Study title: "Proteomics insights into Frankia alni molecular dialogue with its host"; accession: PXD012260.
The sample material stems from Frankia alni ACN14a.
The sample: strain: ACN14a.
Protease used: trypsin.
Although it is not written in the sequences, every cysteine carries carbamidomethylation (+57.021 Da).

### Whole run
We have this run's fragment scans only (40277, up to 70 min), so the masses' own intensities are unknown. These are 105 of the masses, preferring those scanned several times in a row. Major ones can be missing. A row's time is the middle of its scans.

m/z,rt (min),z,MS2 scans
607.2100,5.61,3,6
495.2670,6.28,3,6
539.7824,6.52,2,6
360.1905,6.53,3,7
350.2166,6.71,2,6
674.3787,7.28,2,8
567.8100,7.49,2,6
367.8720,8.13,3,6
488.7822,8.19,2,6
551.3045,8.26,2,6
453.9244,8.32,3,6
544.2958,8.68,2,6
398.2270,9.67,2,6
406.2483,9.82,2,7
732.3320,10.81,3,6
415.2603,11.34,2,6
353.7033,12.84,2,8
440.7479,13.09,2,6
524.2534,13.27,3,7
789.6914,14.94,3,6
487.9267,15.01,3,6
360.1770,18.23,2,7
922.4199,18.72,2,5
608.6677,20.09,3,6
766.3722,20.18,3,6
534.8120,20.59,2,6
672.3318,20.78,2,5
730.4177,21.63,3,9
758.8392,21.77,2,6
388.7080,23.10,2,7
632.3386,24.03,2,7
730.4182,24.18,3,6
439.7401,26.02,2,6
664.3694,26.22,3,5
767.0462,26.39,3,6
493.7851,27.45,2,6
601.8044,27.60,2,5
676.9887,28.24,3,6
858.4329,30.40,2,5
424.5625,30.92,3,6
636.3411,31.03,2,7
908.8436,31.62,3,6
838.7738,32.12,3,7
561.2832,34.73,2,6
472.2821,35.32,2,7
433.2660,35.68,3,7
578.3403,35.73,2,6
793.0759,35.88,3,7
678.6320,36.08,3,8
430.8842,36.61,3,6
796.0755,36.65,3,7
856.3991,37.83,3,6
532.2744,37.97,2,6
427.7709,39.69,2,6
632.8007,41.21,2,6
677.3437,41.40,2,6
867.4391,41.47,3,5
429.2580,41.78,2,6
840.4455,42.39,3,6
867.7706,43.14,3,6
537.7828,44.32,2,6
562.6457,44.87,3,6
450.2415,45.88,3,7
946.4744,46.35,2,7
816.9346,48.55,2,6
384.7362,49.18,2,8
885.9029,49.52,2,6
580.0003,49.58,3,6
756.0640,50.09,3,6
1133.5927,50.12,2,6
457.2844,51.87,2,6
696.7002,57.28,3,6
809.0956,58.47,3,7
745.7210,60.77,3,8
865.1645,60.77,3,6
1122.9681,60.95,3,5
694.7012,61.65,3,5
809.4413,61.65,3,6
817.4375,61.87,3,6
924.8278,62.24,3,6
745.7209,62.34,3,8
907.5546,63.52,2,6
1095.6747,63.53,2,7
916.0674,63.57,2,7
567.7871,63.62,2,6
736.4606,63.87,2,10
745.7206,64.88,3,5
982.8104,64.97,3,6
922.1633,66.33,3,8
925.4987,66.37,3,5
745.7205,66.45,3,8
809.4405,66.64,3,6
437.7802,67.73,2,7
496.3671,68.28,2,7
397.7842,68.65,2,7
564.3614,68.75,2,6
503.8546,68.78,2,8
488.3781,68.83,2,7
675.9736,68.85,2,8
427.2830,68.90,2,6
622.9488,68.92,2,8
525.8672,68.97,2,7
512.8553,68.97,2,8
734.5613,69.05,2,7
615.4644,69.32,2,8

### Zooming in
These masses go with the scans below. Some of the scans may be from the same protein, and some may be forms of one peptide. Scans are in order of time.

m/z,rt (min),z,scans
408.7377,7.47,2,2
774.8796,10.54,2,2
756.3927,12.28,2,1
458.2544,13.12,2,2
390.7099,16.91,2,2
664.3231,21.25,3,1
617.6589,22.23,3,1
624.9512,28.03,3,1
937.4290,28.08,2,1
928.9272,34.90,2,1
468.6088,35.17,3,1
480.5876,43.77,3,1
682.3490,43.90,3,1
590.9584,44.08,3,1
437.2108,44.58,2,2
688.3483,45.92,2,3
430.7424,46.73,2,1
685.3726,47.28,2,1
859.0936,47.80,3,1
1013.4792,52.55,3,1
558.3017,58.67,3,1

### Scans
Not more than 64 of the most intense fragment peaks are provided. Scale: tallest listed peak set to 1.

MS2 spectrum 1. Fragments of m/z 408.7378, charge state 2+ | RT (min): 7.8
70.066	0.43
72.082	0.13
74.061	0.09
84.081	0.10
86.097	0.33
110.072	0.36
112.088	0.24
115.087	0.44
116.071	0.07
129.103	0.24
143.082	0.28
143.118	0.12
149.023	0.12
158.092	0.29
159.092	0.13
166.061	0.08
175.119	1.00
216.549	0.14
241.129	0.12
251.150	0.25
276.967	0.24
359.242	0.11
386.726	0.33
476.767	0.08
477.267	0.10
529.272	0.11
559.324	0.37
Matched peaks: y1 175.119 | y3 359.242 | y5 559.324 | b5 529.272 | y1-17 158.092 | b2-17 241.129 | a1 74.061 | immonium L/I 86.097 | immonium R-17 112.088
Peptide call: TRAEALR
Confidence: favoured
Alternatives: none
Protein: Polyprenol-phosphate-mannose--protein mannosyltransferase (FRAAL6290, Q0RCB4), if the peptide is right

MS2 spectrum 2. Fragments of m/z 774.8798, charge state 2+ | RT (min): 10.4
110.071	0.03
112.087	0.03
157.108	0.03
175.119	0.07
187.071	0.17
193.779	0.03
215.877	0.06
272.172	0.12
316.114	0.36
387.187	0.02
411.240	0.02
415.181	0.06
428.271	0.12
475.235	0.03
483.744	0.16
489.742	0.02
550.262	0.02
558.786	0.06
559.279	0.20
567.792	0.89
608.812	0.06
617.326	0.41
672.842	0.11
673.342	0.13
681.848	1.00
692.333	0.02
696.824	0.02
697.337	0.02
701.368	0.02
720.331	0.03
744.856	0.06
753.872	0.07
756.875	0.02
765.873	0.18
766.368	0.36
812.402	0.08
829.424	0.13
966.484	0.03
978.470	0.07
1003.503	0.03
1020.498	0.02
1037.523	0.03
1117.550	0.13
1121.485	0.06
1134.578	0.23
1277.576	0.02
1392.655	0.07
Matched peaks: y1 175.119 | y2 272.172 | y3 428.271 | y6 701.368 | y8 829.424 | y9 966.484 | y9^2 483.744 | y10 1037.523 | y11 1134.578 | y11^2 567.792 | y12^2 617.326 | y13^2 681.848 | b2 187.071 | b3 316.114 | b4 415.181 | b7 720.331 | b12 1121.485 | b13 1277.576 | y1-18 157.108 | y8-17 812.402 | y9-17^2 475.235 | y10-17 1020.498 | y11-17 1117.550 | y11-18^2 558.786 | y11-17^2 559.279 | y12-17^2 608.812 | y13-18^2 672.842 | a4 387.187 | a7 692.333 | p-18^2 765.873 | p-17^2 766.368 | immonium H 110.071 | immonium R-17 112.087 | y13-18^2 M+1 673.342
Peptide call: ADEVPAHGAGSERPR
Confidence: secure
Alternatives: none
Protein: NADH-quinone oxidoreductase subunit I (nuoI, Q0RRW0)

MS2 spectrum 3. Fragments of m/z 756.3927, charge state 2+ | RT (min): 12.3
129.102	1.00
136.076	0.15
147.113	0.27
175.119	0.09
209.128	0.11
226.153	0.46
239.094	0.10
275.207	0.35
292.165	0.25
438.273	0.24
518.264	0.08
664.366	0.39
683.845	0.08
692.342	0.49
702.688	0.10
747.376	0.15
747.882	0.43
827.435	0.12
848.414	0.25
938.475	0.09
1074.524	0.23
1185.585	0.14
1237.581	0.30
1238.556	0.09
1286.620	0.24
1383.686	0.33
Matched peaks: y1 147.113 | y2 275.207 | y3 438.273 | y5 664.366 | y6 827.435 | y9 1185.585 | y10 1286.620 | y11 1383.686 | y11^2 692.342 | b2 226.153 | b7 848.414 | b9 1074.524 | b10 1237.581 | y1-18 129.102 | y7-17 938.475 | b2-17 209.128 | p-18^2 747.376 | p-17^2 747.882 | YK internal 292.165 | PEYK internal 518.264 | immonium Y 136.076
Peptide call: KPTTEQYPEYKK
Confidence: secure
Alternatives: none
Protein: NADH-quinone oxidoreductase subunit I (nuoI, Q0RRW0)

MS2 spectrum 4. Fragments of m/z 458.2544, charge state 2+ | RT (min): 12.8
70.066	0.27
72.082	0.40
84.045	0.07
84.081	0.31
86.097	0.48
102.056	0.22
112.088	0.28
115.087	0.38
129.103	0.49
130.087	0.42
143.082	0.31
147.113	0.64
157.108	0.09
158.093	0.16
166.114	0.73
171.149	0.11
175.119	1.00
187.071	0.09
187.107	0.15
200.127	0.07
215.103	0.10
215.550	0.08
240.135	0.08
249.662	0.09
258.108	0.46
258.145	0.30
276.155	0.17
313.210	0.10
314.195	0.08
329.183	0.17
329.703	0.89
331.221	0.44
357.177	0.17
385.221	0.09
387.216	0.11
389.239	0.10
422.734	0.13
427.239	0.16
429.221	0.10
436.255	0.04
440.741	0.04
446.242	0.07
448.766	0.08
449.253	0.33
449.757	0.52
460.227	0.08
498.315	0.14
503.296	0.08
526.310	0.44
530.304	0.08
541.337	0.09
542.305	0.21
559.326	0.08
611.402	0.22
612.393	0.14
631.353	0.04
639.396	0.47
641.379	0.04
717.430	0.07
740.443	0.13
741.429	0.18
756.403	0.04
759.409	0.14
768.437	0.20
Matched peaks: y1 175.119 | y2 331.221 | y3 446.242 | y4 559.326 | y5^2 329.703 | y6^2 387.216 | y7^2 422.734 | b2 143.082 | b3 258.108 | b4 357.177 | y1-18 157.108 | y1-17 158.093 | y2-18 313.210 | y2-17 314.195 | y3-17 429.221 | y4-17 542.305 | y5-17 641.379 | y6-17 756.403 | a2 115.087 | a4 329.183 | p-18^2 449.253 | AD internal 187.071 | DV-28 internal 187.107 | DV internal 215.103 | IDR internal 385.221 | immonium V 72.082 | immonium L/I 86.097 | immonium R-17 112.088
Peptide call: AADVIDRR
Confidence: secure
Alternatives: none
Protein: NADH-quinone oxidoreductase subunit I (nuoI, Q0RRW0)
Likely interfering peptide: GRNVVLEK, charge 2, m/z 457.77; its peaks: y1 147.113 | y2 276.155 | y3 389.239 | b4 427.239 | b5 526.310 | b6 639.396 | b7 768.437

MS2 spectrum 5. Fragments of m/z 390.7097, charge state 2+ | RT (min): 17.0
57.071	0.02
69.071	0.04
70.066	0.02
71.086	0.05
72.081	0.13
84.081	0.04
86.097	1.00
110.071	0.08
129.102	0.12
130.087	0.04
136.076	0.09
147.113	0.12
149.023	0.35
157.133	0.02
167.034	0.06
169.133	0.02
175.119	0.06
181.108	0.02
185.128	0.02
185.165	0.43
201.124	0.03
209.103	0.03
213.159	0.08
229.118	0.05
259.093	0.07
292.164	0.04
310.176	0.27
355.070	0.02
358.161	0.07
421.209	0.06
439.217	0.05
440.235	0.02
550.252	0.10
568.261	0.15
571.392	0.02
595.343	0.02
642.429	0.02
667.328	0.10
Matched peaks: no assignments
Peptide call: not identified

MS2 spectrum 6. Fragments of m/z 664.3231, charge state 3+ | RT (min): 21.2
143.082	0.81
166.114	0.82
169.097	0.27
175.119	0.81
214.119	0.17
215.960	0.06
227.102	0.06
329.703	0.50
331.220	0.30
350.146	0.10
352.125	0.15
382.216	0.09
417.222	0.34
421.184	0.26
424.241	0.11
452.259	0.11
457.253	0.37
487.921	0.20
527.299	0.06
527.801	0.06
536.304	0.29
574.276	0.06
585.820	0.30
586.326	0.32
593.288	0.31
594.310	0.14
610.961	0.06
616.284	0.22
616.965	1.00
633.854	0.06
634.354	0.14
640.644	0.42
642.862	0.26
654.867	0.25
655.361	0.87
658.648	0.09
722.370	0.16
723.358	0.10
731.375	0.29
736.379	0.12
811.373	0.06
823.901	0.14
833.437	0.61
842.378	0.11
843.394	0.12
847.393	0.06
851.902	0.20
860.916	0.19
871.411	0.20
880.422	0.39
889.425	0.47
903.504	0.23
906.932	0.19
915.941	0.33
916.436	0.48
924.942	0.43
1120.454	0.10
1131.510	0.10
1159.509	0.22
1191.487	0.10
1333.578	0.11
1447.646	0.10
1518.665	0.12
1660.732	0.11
Compared with scan 4, this peptide measures about 1075.45 Da heavier. Shared peaks include scan 4's b2, y1, y2 and y5^2. Shifted by that mass, divided by the ion's charge: scan 4's y6^2 to 924.942 (y18^2 here).
Matched peaks: y1 175.119 | y2 331.220 | y2^2 166.114 | y5^2 329.703 | y9^2 536.304 | y13^2 731.375 | y16^2 860.916 | y17^2 889.425 | y17^3 593.288 | y18^2 924.942 | y18^3 616.965 | y19^3 640.644 | b2 143.082 | b3 214.119 | b18 1660.732 | y9-18^2 527.299 | y13-18^2 722.370 | y16-18^2 851.902 | y17-18^2 880.422 | y18-18^2 915.941 | y18-17^2 916.436 | p-17^3 658.648 | y9-18^2 M+1 527.801
Peptide call: AAAGGSDSSTDRAADVIDRR
Confidence: probable
Alternatives: none
Protein: NADH-quinone oxidoreductase subunit I (nuoI, Q0RRW0)
Likely interfering peptide: GRDWTPESTEPAAHPNAR, charge 3, m/z 664.65; its peaks: y4 457.253 | y5 594.310 | b5 616.284 | y8 833.437 | b7 842.378

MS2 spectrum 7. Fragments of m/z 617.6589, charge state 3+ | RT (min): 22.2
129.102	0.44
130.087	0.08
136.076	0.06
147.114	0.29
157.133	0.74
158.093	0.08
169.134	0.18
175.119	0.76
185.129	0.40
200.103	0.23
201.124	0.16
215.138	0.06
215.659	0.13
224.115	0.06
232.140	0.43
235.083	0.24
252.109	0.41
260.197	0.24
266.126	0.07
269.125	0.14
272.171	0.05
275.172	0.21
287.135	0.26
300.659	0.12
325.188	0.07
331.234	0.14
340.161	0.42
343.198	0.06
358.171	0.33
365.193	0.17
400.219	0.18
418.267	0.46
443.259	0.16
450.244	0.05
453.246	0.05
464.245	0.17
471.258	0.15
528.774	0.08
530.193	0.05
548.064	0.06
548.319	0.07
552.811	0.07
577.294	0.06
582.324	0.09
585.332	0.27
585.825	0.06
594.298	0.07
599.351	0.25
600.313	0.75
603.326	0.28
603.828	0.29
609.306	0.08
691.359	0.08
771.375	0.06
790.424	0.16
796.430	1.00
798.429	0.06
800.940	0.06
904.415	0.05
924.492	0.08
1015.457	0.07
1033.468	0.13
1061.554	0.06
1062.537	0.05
Matched peaks: y1 175.119 | y2 232.140 | y6 600.313 | y6^2 300.659 | y8 796.430 | y9 924.492 | y10 1061.554 | b2 252.109 | b3 365.193 | b5 594.298 | b6 691.359 | b7 790.424 | b8^2 464.245 | y1-17 158.093 | b2-17 235.083 | a2 224.115 | QPV internal 325.188 | LTQ internal 343.198
Peptide call: NHLTQPVHQPVPVGDGR
Confidence: secure
Alternatives: none
Protein: TIR domain-containing protein (FRAAL2345, Q0RN95)

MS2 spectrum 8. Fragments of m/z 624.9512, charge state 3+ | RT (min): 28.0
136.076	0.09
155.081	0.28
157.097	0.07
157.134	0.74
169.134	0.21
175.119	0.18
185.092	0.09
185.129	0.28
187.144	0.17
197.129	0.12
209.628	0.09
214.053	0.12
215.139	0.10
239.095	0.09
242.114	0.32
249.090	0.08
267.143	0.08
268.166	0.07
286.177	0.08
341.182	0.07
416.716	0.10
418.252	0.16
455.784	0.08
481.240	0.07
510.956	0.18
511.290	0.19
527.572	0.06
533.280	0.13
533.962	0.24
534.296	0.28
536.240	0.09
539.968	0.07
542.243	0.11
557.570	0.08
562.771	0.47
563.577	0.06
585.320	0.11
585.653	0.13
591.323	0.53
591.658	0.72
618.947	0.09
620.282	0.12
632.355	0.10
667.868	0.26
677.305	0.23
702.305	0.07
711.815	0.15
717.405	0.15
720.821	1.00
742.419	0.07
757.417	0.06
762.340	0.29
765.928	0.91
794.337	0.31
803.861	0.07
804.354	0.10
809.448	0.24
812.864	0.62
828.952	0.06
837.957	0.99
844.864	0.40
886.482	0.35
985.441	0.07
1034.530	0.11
Matched peaks: y1 175.119 | y3 418.252 | y3^2 209.628 | y4 533.280 | y4^2 267.143 | y7^2 416.716 | y8^2 481.240 | y9^2 562.771 | y10^2 620.282 | y11^2 677.305 | y12^2 720.821 | y13^2 794.337 | y14^2 844.864 | y14^3 563.577 | b2 185.129 | b3 286.177 | y12-18^2 711.815 | y13-64^2 762.340 | y14-64^2 812.864 | b3-18 268.166 | a2 157.134 | p-18^3 618.947 | immonium Y 136.076
Peptide call: ALTM(ox)SNDYELADDSRR
Confidence: secure
Alternatives: none
Protein: NADH-quinone oxidoreductase subunit I (nuoI, Q0RRW0)

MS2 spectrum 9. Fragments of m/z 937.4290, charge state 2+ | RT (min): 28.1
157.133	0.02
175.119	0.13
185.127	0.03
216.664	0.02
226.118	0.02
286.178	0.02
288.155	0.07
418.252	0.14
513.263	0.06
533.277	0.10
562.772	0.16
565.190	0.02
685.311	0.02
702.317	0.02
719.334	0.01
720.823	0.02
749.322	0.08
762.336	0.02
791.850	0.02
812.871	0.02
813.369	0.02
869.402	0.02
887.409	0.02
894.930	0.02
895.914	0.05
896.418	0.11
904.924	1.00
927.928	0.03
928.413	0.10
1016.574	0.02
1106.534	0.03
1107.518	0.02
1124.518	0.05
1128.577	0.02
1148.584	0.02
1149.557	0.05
Matched peaks: y1 175.119 | y3 418.252 | y4 533.277 | y6 719.334 | y9 1124.518 | y9^2 562.772 | y12^2 720.823 | b2 185.127 | b3 286.178 | b7 749.322 | y6-17 702.317 | y9-18 1106.534 | y9-17 1107.518 | b7-64 685.311 | a2 157.133 | p-64^2 904.924 | p-18^2 927.928 | p-17^2 928.413
Peptide call: ALTM(ox)SNDYELADDSRR with an M+1 precursor
Confidence: secure
Alternatives: none
Protein: NADH-quinone oxidoreductase subunit I (nuoI, Q0RRW0)

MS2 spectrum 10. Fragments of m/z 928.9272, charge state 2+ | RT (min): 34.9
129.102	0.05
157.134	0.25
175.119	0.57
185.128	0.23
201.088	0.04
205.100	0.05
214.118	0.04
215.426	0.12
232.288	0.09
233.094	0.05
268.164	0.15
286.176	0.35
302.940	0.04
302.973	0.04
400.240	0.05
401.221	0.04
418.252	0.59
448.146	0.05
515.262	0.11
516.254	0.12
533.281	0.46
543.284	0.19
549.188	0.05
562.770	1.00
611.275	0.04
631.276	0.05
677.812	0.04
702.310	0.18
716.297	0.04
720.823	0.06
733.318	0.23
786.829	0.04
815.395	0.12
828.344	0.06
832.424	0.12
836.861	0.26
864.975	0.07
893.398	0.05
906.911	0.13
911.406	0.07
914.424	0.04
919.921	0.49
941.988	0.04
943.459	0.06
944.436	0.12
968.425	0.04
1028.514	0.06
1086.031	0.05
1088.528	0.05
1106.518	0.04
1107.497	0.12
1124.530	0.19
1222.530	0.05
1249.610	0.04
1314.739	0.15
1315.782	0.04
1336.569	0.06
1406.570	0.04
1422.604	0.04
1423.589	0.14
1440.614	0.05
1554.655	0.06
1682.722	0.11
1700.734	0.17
Compared with scan 8, the neutral mass is about 15.99 Da lighter. Shared peaks include that scan's b2, b3, y1, y3, y4, y9^2 and y12^2. Moved by the same mass, divided by the ion's charge: that scan's y14^2 to 836.861.
Matched peaks: y1 175.119 | y3 418.252 | y4 533.281 | y7 832.424 | y9 1124.530 | y9^2 562.770 | y12 1440.614 | y12^2 720.823 | y14^2 836.861 | y15^2 893.398 | b2 185.128 | b3 286.176 | b7 733.318 | b15 1682.722 | y3-18 400.240 | y3-17 401.221 | y4-18 515.262 | y4-17 516.254 | y5-17 631.276 | y6-17 702.310 | y7-17 815.395 | y8-18 943.459 | y8-17 944.436 | y9-18 1106.518 | y9-17 1107.497 | y10-17 1222.530 | y10-18^2 611.275 | y11-17 1336.569 | y12-18 1422.604 | y12-17 1423.589 | y13-17 1554.655 | y14-17^2 828.344 | b3-18 268.164 | b7-17 716.297 | a2 157.134 | p-18^2 919.921 | TM-28 internal 205.100 | TM internal 233.094 | MSND internal 448.146
Peptide call: ALTMSNDYELADDSRR
Confidence: secure
Alternatives: none
Protein: NADH-quinone oxidoreductase subunit I (nuoI, Q0RRW0)

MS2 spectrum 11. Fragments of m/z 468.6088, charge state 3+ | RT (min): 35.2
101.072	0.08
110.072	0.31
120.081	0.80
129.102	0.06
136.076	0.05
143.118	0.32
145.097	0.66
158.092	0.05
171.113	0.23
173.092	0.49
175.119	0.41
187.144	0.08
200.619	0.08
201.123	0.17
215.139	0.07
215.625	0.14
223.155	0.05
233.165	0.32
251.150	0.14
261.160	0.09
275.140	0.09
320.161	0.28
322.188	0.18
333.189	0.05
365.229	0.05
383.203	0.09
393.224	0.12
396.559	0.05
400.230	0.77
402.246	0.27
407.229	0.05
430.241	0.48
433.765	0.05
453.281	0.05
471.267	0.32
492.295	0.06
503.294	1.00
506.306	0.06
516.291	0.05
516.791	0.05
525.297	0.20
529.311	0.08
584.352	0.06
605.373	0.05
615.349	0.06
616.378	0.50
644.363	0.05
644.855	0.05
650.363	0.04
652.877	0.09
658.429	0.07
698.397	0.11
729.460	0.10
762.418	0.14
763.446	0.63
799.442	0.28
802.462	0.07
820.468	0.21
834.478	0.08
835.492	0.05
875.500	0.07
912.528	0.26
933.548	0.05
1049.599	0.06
Matched peaks: y1 175.119 | y3 400.230 | y3^2 200.619 | y4 471.267 | y5 584.352 | y6 698.397 | y7 799.442 | y8 912.528 | y9^2 525.297 | y12^2 652.877 | b2 171.113 | b5 492.295 | b6 605.373 | b8 820.468 | b9 933.548 | b12^2 615.349 | y1-17 158.092 | y3-17 383.203 | y9-18^2 516.291 | y12-17^2 644.363 | b8-18 802.462 | a2 143.118 | ALH internal 322.188 | AALH internal 393.224 | immonium Q 101.072 | immonium H 110.072 | y9-18^2 M+1 516.791
Peptide call: VAALHLTNIAPQR
Confidence: secure
Alternatives: none
Protein: Epoxide hydratase (FRAAL5461, Q0REL4)
Likely interfering peptide: TAFITGVAR, charge 2, m/z 468.27; its peaks: b2 173.092 | b3 320.161 | y4 402.246 | y5 503.294 | y6 616.378 | y7 763.446

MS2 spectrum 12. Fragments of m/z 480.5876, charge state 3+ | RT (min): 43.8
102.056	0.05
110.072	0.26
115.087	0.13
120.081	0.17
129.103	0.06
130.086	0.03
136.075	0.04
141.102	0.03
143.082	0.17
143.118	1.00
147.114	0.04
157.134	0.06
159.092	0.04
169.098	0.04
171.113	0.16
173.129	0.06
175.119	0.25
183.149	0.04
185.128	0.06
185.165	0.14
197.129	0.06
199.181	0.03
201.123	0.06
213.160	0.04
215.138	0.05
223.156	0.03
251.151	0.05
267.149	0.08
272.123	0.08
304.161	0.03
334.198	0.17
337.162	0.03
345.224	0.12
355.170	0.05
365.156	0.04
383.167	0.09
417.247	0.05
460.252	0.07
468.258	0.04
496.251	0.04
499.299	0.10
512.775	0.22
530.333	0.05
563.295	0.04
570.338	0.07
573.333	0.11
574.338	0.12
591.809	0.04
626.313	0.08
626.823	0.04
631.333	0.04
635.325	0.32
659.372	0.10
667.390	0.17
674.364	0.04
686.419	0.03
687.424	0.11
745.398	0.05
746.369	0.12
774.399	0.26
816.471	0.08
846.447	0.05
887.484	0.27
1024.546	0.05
Matched peaks: y1 175.119 | y2 304.161 | y3 417.247 | y4 530.333 | y5 659.372 | y6 774.399 | y7 887.484 | y8 1024.546 | y8^2 512.775 | y9^2 563.295 | y10^2 591.809 | y11^2 635.325 | b2 171.113 | a2 143.118 | IS-28 internal 173.129 | IS internal 201.123 | HL-28 internal 223.156 | HL internal 251.151 | SGTH internal 383.167 | immonium E 102.056 | immonium H 110.072
Peptide call: GISGTHLDELLER
Confidence: secure
Alternatives: none
Protein: Epoxide hydratase (FRAAL5461, Q0REL4)

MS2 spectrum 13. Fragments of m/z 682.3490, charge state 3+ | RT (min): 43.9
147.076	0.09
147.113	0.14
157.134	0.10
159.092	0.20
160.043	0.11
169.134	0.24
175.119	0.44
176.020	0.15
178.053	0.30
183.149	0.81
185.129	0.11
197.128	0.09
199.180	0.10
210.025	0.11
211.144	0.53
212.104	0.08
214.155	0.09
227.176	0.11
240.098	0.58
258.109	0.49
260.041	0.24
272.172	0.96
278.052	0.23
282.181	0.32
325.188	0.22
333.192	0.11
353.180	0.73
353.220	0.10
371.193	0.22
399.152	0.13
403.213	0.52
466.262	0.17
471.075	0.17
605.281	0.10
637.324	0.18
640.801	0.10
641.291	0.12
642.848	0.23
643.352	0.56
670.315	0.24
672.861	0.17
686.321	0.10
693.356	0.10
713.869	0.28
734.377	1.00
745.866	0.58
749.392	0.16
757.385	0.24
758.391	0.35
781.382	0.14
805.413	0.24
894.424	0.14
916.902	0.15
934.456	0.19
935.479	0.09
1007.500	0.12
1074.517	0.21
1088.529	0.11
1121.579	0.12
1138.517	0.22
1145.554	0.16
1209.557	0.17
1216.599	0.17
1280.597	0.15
Matched peaks: y1 175.119 | y3 403.213 | y5 637.324 | y6 734.377 | y7 805.413 | y8 934.456 | y10 1138.517 | y11 1209.557 | y11^2 605.281 | y12 1280.597 | y12^2 640.801 | y14^2 745.866 | y15^2 781.382 | b2 258.109 | b3 371.193 | y10-64 1074.517 | y11-64 1145.554 | y14-64^2 713.869 | b2-18 240.098 | b3-18 353.180 | b4-18 466.262 | LAP internal 282.181 | APLA internal 353.220
Peptide call: EQLLAPLAAGM(ox)EAPPHPMR
Confidence: secure
Alternatives: none
Protein: NADH-quinone oxidoreductase subunit I (nuoI, Q0RRW0)

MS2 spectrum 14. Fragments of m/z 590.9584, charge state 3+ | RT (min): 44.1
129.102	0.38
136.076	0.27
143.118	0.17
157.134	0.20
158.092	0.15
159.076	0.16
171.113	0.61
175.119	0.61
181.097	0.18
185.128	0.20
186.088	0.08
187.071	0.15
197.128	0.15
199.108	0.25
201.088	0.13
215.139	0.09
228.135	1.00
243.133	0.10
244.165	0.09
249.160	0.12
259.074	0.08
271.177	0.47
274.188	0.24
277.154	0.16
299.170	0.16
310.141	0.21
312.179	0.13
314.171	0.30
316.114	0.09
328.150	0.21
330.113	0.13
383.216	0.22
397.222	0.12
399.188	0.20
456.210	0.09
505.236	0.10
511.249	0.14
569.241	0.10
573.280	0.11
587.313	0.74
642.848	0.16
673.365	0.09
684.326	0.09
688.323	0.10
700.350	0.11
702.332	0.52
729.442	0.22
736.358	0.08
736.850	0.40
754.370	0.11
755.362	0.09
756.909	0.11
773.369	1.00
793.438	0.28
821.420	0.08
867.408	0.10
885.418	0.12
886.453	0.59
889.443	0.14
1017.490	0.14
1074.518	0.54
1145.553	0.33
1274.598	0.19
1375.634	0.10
Matched peaks: y1 175.119 | y2 312.179 | y3 383.216 | y5 587.313 | y6 702.332 | y7 773.369 | y8 886.453 | y9 1017.490 | y10 1074.518 | y11 1145.553 | y11^2 573.280 | y12 1274.598 | y13 1375.634 | y13^2 688.323 | y14^2 736.850 | b2 171.113 | b3 228.135 | b4 299.170 | b9 754.370 | b10 885.418 | y1-17 158.092 | y6-18 684.326 | y7-18 755.362 | b9-18 736.358 | b10-18 867.408 | a2 143.118 | a4 271.177 | IA-28 internal 157.134 | AD-28 internal 159.076 | PT-18 internal 181.097 | IA internal 185.128 | GGA internal 186.088 | AD internal 187.071 | PT internal 199.108 | EA internal 201.088 | PTE-18 internal 310.141 | PTE internal 328.150 | APTE internal 399.188 | PTEAG internal 456.210
Peptide call: LGGAPTEAGMIADGFAHR
Confidence: secure
Alternatives: none
Protein: Dioxygenase (FRAAL0273, Q0RTZ5)

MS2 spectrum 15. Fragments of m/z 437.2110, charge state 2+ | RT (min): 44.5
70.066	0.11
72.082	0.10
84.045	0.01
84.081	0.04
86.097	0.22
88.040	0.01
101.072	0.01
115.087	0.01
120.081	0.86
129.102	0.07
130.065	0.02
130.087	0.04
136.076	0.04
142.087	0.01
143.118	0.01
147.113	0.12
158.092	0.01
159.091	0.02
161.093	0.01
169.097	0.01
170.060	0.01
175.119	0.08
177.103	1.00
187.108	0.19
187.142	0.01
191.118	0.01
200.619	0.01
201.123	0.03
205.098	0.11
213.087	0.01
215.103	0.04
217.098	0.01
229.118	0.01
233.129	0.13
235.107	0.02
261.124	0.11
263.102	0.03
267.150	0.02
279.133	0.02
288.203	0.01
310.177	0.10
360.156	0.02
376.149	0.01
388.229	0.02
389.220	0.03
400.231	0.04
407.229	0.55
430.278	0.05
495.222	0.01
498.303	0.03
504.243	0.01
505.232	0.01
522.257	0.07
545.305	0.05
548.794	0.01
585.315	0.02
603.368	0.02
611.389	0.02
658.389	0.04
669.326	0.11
Matched peaks: y1 147.113 | y2 310.177 | y3 407.229 | y4 522.257 | y5 669.326 | b2 205.098 | y1-18 129.102 | y1-17 130.087 | y3-18 389.220 | y4-18 504.243 | y4-17 505.232 | a2 177.103 | DP internal 213.087 | PY-28 internal 233.129 | FD-28 internal 235.107 | PY internal 261.124 | FD internal 263.102 | FDP internal 360.156 | DPY internal 376.149 | immonium P 70.066 | immonium K-17 84.081 | immonium D 88.040 | immonium F 120.081 | immonium Y 136.076
Peptide call: GFFDPYK
Confidence: secure
Alternatives: none
Protein: NADH-quinone oxidoreductase subunit I (nuoI, Q0RRW0)

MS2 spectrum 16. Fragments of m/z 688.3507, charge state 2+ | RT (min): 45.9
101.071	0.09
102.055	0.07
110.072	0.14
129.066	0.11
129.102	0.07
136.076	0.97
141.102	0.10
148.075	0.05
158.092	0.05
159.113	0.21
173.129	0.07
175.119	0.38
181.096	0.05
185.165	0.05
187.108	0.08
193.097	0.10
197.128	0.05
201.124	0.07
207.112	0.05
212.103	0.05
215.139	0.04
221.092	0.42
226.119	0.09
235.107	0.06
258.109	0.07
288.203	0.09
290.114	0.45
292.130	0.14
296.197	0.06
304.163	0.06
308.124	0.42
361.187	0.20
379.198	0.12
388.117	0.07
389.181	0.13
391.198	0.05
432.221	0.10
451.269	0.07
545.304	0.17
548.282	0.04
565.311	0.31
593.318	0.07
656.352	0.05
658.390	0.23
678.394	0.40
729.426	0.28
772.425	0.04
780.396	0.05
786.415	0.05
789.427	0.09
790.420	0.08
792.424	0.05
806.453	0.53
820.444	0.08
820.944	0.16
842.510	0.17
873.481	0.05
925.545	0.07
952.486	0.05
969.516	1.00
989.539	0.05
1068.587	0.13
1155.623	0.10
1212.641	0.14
Matched peaks: y1 175.119 | y2 288.203 | y3 451.269 | y4 565.311 | y5 678.394 | y6 806.453 | y7 969.516 | y8 1068.587 | y9 1155.623 | y10 1212.641 | b2 221.092 | b3 308.124 | y1-17 158.092 | y4-17 548.282 | y6-17 789.427 | y7-17 952.486 | b3-18 290.114 | b4-18 389.181 | a2 193.097 | SV-28 internal 159.113 | SV internal 187.108 | YQ internal 292.130 | VYQ internal 391.198 | immonium Q 101.071 | immonium Y 136.076
Peptide call: YGSVYQINYLR
Confidence: secure
Alternatives: none
Protein: NADH-quinone oxidoreductase subunit I (nuoI, Q0RRW0)
Likely interfering peptide: GAEEM(ox)LALLQER, charge 2, m/z 688.35; its peaks: b2 129.066 | b3 258.109 | y2 304.163 | y3 432.221 | y4 545.304 | y5 658.390 | y6 729.426 | y7 842.510

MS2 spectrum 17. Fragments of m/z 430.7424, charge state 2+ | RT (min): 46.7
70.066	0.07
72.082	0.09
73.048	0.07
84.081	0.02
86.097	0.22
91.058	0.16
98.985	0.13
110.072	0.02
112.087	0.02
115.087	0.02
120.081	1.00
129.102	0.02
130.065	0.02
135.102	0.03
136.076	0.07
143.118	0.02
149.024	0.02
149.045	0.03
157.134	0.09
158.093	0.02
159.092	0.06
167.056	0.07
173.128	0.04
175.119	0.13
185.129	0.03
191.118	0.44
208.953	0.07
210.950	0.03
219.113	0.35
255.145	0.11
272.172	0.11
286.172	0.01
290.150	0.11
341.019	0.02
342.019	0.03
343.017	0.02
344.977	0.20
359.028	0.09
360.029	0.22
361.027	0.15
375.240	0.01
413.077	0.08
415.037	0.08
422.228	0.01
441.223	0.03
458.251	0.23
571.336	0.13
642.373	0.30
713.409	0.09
Matched peaks: y1 175.119 | y2 272.172 | y3 458.251 | y4 571.336 | y4^2 286.172 | y5 642.373 | y6 713.409 | b2 219.113 | b3 290.150 | y1-17 158.093 | y2-17 255.145 | y3-17 441.223 | a2 191.118 | p-17^2 422.228 | AI-28 internal 157.134 | AI internal 185.129 | immonium P 70.066 | immonium L/I 86.097 | immonium R-17 112.087 | immonium F 120.081 | immonium W 159.092
Peptide call: FAAIWPR
Confidence: secure
Alternatives: none
Protein: Dioxygenase (FRAAL0273, Q0RTZ5)

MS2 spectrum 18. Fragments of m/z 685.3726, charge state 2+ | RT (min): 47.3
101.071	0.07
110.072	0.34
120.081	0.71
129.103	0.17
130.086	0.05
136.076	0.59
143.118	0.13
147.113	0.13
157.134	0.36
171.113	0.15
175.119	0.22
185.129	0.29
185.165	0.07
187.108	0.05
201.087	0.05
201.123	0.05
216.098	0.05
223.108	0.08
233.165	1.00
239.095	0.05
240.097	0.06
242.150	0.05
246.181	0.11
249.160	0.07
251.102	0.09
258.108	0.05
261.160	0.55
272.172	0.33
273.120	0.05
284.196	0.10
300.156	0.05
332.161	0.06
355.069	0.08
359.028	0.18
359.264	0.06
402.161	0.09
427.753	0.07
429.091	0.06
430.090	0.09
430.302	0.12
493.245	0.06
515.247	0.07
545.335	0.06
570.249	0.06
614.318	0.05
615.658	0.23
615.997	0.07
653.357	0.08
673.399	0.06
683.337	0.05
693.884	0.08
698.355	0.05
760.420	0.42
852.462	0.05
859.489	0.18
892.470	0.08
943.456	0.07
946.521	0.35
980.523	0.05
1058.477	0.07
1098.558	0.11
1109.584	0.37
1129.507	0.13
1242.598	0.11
Matched peaks: y1 147.113 | y2 246.181 | y3 359.264 | y4 430.302 | y5 545.335 | y7 760.420 | y8 859.489 | y9 946.521 | y10 1109.584 | b2 261.160 | y1-18 129.103 | y1-17 130.086 | b4-18 493.245 | a2 233.165 | AI-28 internal 157.134 | AI internal 185.129 | SV internal 187.108 | SQ internal 216.098 | YS-28 internal 223.108 | YS internal 251.102 | AIV internal 284.196 | DAI internal 300.156 | SQDA internal 402.161 | immonium Q 101.071 | immonium F 120.081 | immonium Y 136.076
Peptide call: FLYSVSQDAIVK
Confidence: secure
Alternatives: none
Protein: Dioxygenase (FRAAL0273, Q0RTZ5)

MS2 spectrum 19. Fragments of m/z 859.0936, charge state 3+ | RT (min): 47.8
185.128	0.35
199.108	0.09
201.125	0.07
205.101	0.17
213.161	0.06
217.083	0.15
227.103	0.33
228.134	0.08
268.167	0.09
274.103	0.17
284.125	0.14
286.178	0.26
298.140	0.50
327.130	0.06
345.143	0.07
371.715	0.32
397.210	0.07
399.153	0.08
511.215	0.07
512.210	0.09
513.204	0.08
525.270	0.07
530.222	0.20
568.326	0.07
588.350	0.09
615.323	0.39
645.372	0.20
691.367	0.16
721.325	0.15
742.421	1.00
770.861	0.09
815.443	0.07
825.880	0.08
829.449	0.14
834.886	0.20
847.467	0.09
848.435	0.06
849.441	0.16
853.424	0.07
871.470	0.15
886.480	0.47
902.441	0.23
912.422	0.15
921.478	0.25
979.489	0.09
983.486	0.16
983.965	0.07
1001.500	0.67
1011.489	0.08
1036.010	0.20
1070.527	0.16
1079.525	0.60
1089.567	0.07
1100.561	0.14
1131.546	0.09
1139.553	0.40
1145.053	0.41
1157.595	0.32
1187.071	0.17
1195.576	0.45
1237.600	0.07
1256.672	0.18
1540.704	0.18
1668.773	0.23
Matched peaks: y9^2 568.326 | y15^2 921.478 | y17^2 1036.010 | y18^2 1079.525 | y19^2 1145.053 | y20^2 1195.576 | b2 185.128 | b3 286.178 | y18-18^2 1070.527 | y20-17^2 1187.071 | b3-18 268.167
Peptide call: ALTMSNDYELADDSRRDLIFTK with an M+1 precursor
Confidence: probable
Alternatives: none
Protein: NADH-quinone oxidoreductase subunit I (nuoI, Q0RRW0)

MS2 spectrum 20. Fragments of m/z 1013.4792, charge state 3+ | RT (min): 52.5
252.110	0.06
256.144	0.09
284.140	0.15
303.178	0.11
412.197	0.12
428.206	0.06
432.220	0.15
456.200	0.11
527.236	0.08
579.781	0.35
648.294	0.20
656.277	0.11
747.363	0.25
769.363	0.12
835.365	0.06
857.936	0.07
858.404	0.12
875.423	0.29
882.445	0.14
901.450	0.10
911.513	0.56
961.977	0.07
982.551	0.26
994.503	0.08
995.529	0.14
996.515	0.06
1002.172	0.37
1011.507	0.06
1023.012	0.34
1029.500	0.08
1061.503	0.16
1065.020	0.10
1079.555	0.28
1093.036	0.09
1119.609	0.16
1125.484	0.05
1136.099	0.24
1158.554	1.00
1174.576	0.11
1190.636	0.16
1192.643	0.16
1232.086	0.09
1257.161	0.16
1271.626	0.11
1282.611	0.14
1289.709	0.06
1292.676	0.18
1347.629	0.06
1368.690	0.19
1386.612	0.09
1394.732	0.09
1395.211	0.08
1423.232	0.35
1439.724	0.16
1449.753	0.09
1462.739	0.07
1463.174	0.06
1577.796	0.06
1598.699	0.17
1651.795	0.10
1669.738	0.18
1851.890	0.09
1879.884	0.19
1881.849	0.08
Matched peaks: y2 303.178 | y3 432.220 | y5 648.294 | y6 747.363 | y7 875.423 | y8 1061.503 | y9 1158.554 | y9^2 579.781 | y10 1271.626 | y11 1368.690 | y12 1439.724 | y14 1651.795 | y16^2 961.977 | y17^2 1011.507 | y18^2 1093.036 | y19^2 1174.576 | y20^2 1232.086 | y21^2 1282.611 | b12 1386.612 | b14 1598.699 | b15 1669.738 | b15^2 835.365 | b17 1879.884 | y7-17 858.404 | y13-17^2 769.363 | PW-28 internal 256.144 | PW internal 284.140 | PWQ internal 412.197
Peptide call: LGSSETDYYVRDPDAPLPWQVTDEQR with an M+1 precursor
Confidence: secure
Alternatives: none
Protein: NADH-quinone oxidoreductase subunit I (nuoI, Q0RRW0)

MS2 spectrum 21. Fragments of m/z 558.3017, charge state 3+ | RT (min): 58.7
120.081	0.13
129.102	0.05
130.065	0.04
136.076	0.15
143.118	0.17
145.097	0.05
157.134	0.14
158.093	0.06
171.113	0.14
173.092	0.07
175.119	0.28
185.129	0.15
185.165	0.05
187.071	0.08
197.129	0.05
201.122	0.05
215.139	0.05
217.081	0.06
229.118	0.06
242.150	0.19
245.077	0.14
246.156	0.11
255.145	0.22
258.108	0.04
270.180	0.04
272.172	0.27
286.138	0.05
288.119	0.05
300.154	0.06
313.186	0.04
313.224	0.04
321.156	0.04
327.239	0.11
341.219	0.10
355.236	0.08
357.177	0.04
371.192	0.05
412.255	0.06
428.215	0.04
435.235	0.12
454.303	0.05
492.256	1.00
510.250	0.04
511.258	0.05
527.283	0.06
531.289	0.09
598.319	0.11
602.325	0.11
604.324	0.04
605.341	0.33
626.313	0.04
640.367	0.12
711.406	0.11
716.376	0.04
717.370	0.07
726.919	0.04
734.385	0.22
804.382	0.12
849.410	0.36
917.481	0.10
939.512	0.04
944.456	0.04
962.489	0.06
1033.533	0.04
Matched peaks: y1 175.119 | y2 272.172 | y3 435.235 | y4 492.256 | y5 605.341 | y6 734.385 | y7 849.410 | y8 962.489 | y9 1033.533 | y13^2 716.376 | b2 185.129 | b3 242.150 | b4 355.236 | b5 454.303 | b7 640.367 | b8 711.406 | b10 939.512 | y1-17 158.093 | y2-17 255.145 | a2 157.134 | a4 327.239 | GI-28 internal 143.118 | GI internal 171.113 | AD internal 187.071 | LD-28 internal 201.122 | DE-28 internal 217.081 | LD internal 229.118 | DE internal 245.077 | ADA internal 258.108 | GIV internal 270.180 | VAD internal 286.138 | DAL internal 300.154 | AGIV internal 341.219 | VADA internal 357.177 | ADAL internal 371.192 | immonium Y 136.076
Peptide call: IAGIVADALDELGYPR
Confidence: secure
Alternatives: none
Protein: Epoxide hydratase (FRAAL5461, Q0REL4)

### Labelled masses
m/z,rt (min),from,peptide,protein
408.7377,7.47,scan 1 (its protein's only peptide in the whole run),TRAEALR (uncertain),"Polyprenol-phosphate-mannose--protein mannosyltransferase (Q0RCB4), if the peptide is right (rests on one peptide)"
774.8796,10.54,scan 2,ADEVPAHGAGSERPR,nuoI
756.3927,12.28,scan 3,KPTTEQYPEYKK,nuoI
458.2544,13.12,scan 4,AADVIDRR,nuoI
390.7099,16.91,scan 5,unassigned,-
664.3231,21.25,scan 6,AAAGGSDSSTDRAADVIDRR,nuoI
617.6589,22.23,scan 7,NHLTQPVHQPVPVGDGR,TIR domain-containing protein (Q0RN95)
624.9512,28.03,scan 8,ALTM(ox)SNDYELADDSRR,nuoI
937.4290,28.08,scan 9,ALTM(ox)SNDYELADDSRR with an M+1 precursor,nuoI
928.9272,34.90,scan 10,ALTMSNDYELADDSRR,nuoI
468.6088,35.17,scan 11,VAALHLTNIAPQR,Epoxide hydratase (Q0REL4)
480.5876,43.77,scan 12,GISGTHLDELLER,Epoxide hydratase (Q0REL4)
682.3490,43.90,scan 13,EQLLAPLAAGM(ox)EAPPHPMR,nuoI
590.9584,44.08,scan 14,LGGAPTEAGMIADGFAHR,Dioxygenase (Q0RTZ5)
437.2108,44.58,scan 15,GFFDPYK,nuoI
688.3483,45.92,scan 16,YGSVYQINYLR,nuoI
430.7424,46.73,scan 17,FAAIWPR,Dioxygenase (Q0RTZ5)
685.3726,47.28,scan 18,FLYSVSQDAIVK,Dioxygenase (Q0RTZ5)
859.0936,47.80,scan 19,ALTMSNDYELADDSRRDLIFTK with an M+1 precursor,nuoI
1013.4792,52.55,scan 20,LGSSETDYYVRDPDAPLPWQVTDEQR with an M+1 precursor,nuoI
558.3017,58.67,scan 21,IAGIVADALDELGYPR,Epoxide hydratase (Q0REL4)

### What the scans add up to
- Scans 2, 3, 4, 6, 8, 9, 10, 13, 15, 16, 19 and 20: 10 peptides of NADH-quinone oxidoreductase subunit I (nuoI, Q0RRW0). These scans cover residues 2-8, 20-31, 87-97, 112-198 and 206-220 of its 220 residues.
- Scans 11, 12 and 21: 3 peptides of Epoxide hydratase (FRAAL5461, Q0REL4). These scans cover residues 26-38, 131-146 and 170-182 of its 346 residues.
- Scans 14, 17 and 18: 3 peptides of Dioxygenase (FRAAL0273, Q0RTZ5). These scans cover residues 283-307 and 343-354 of its 436 residues.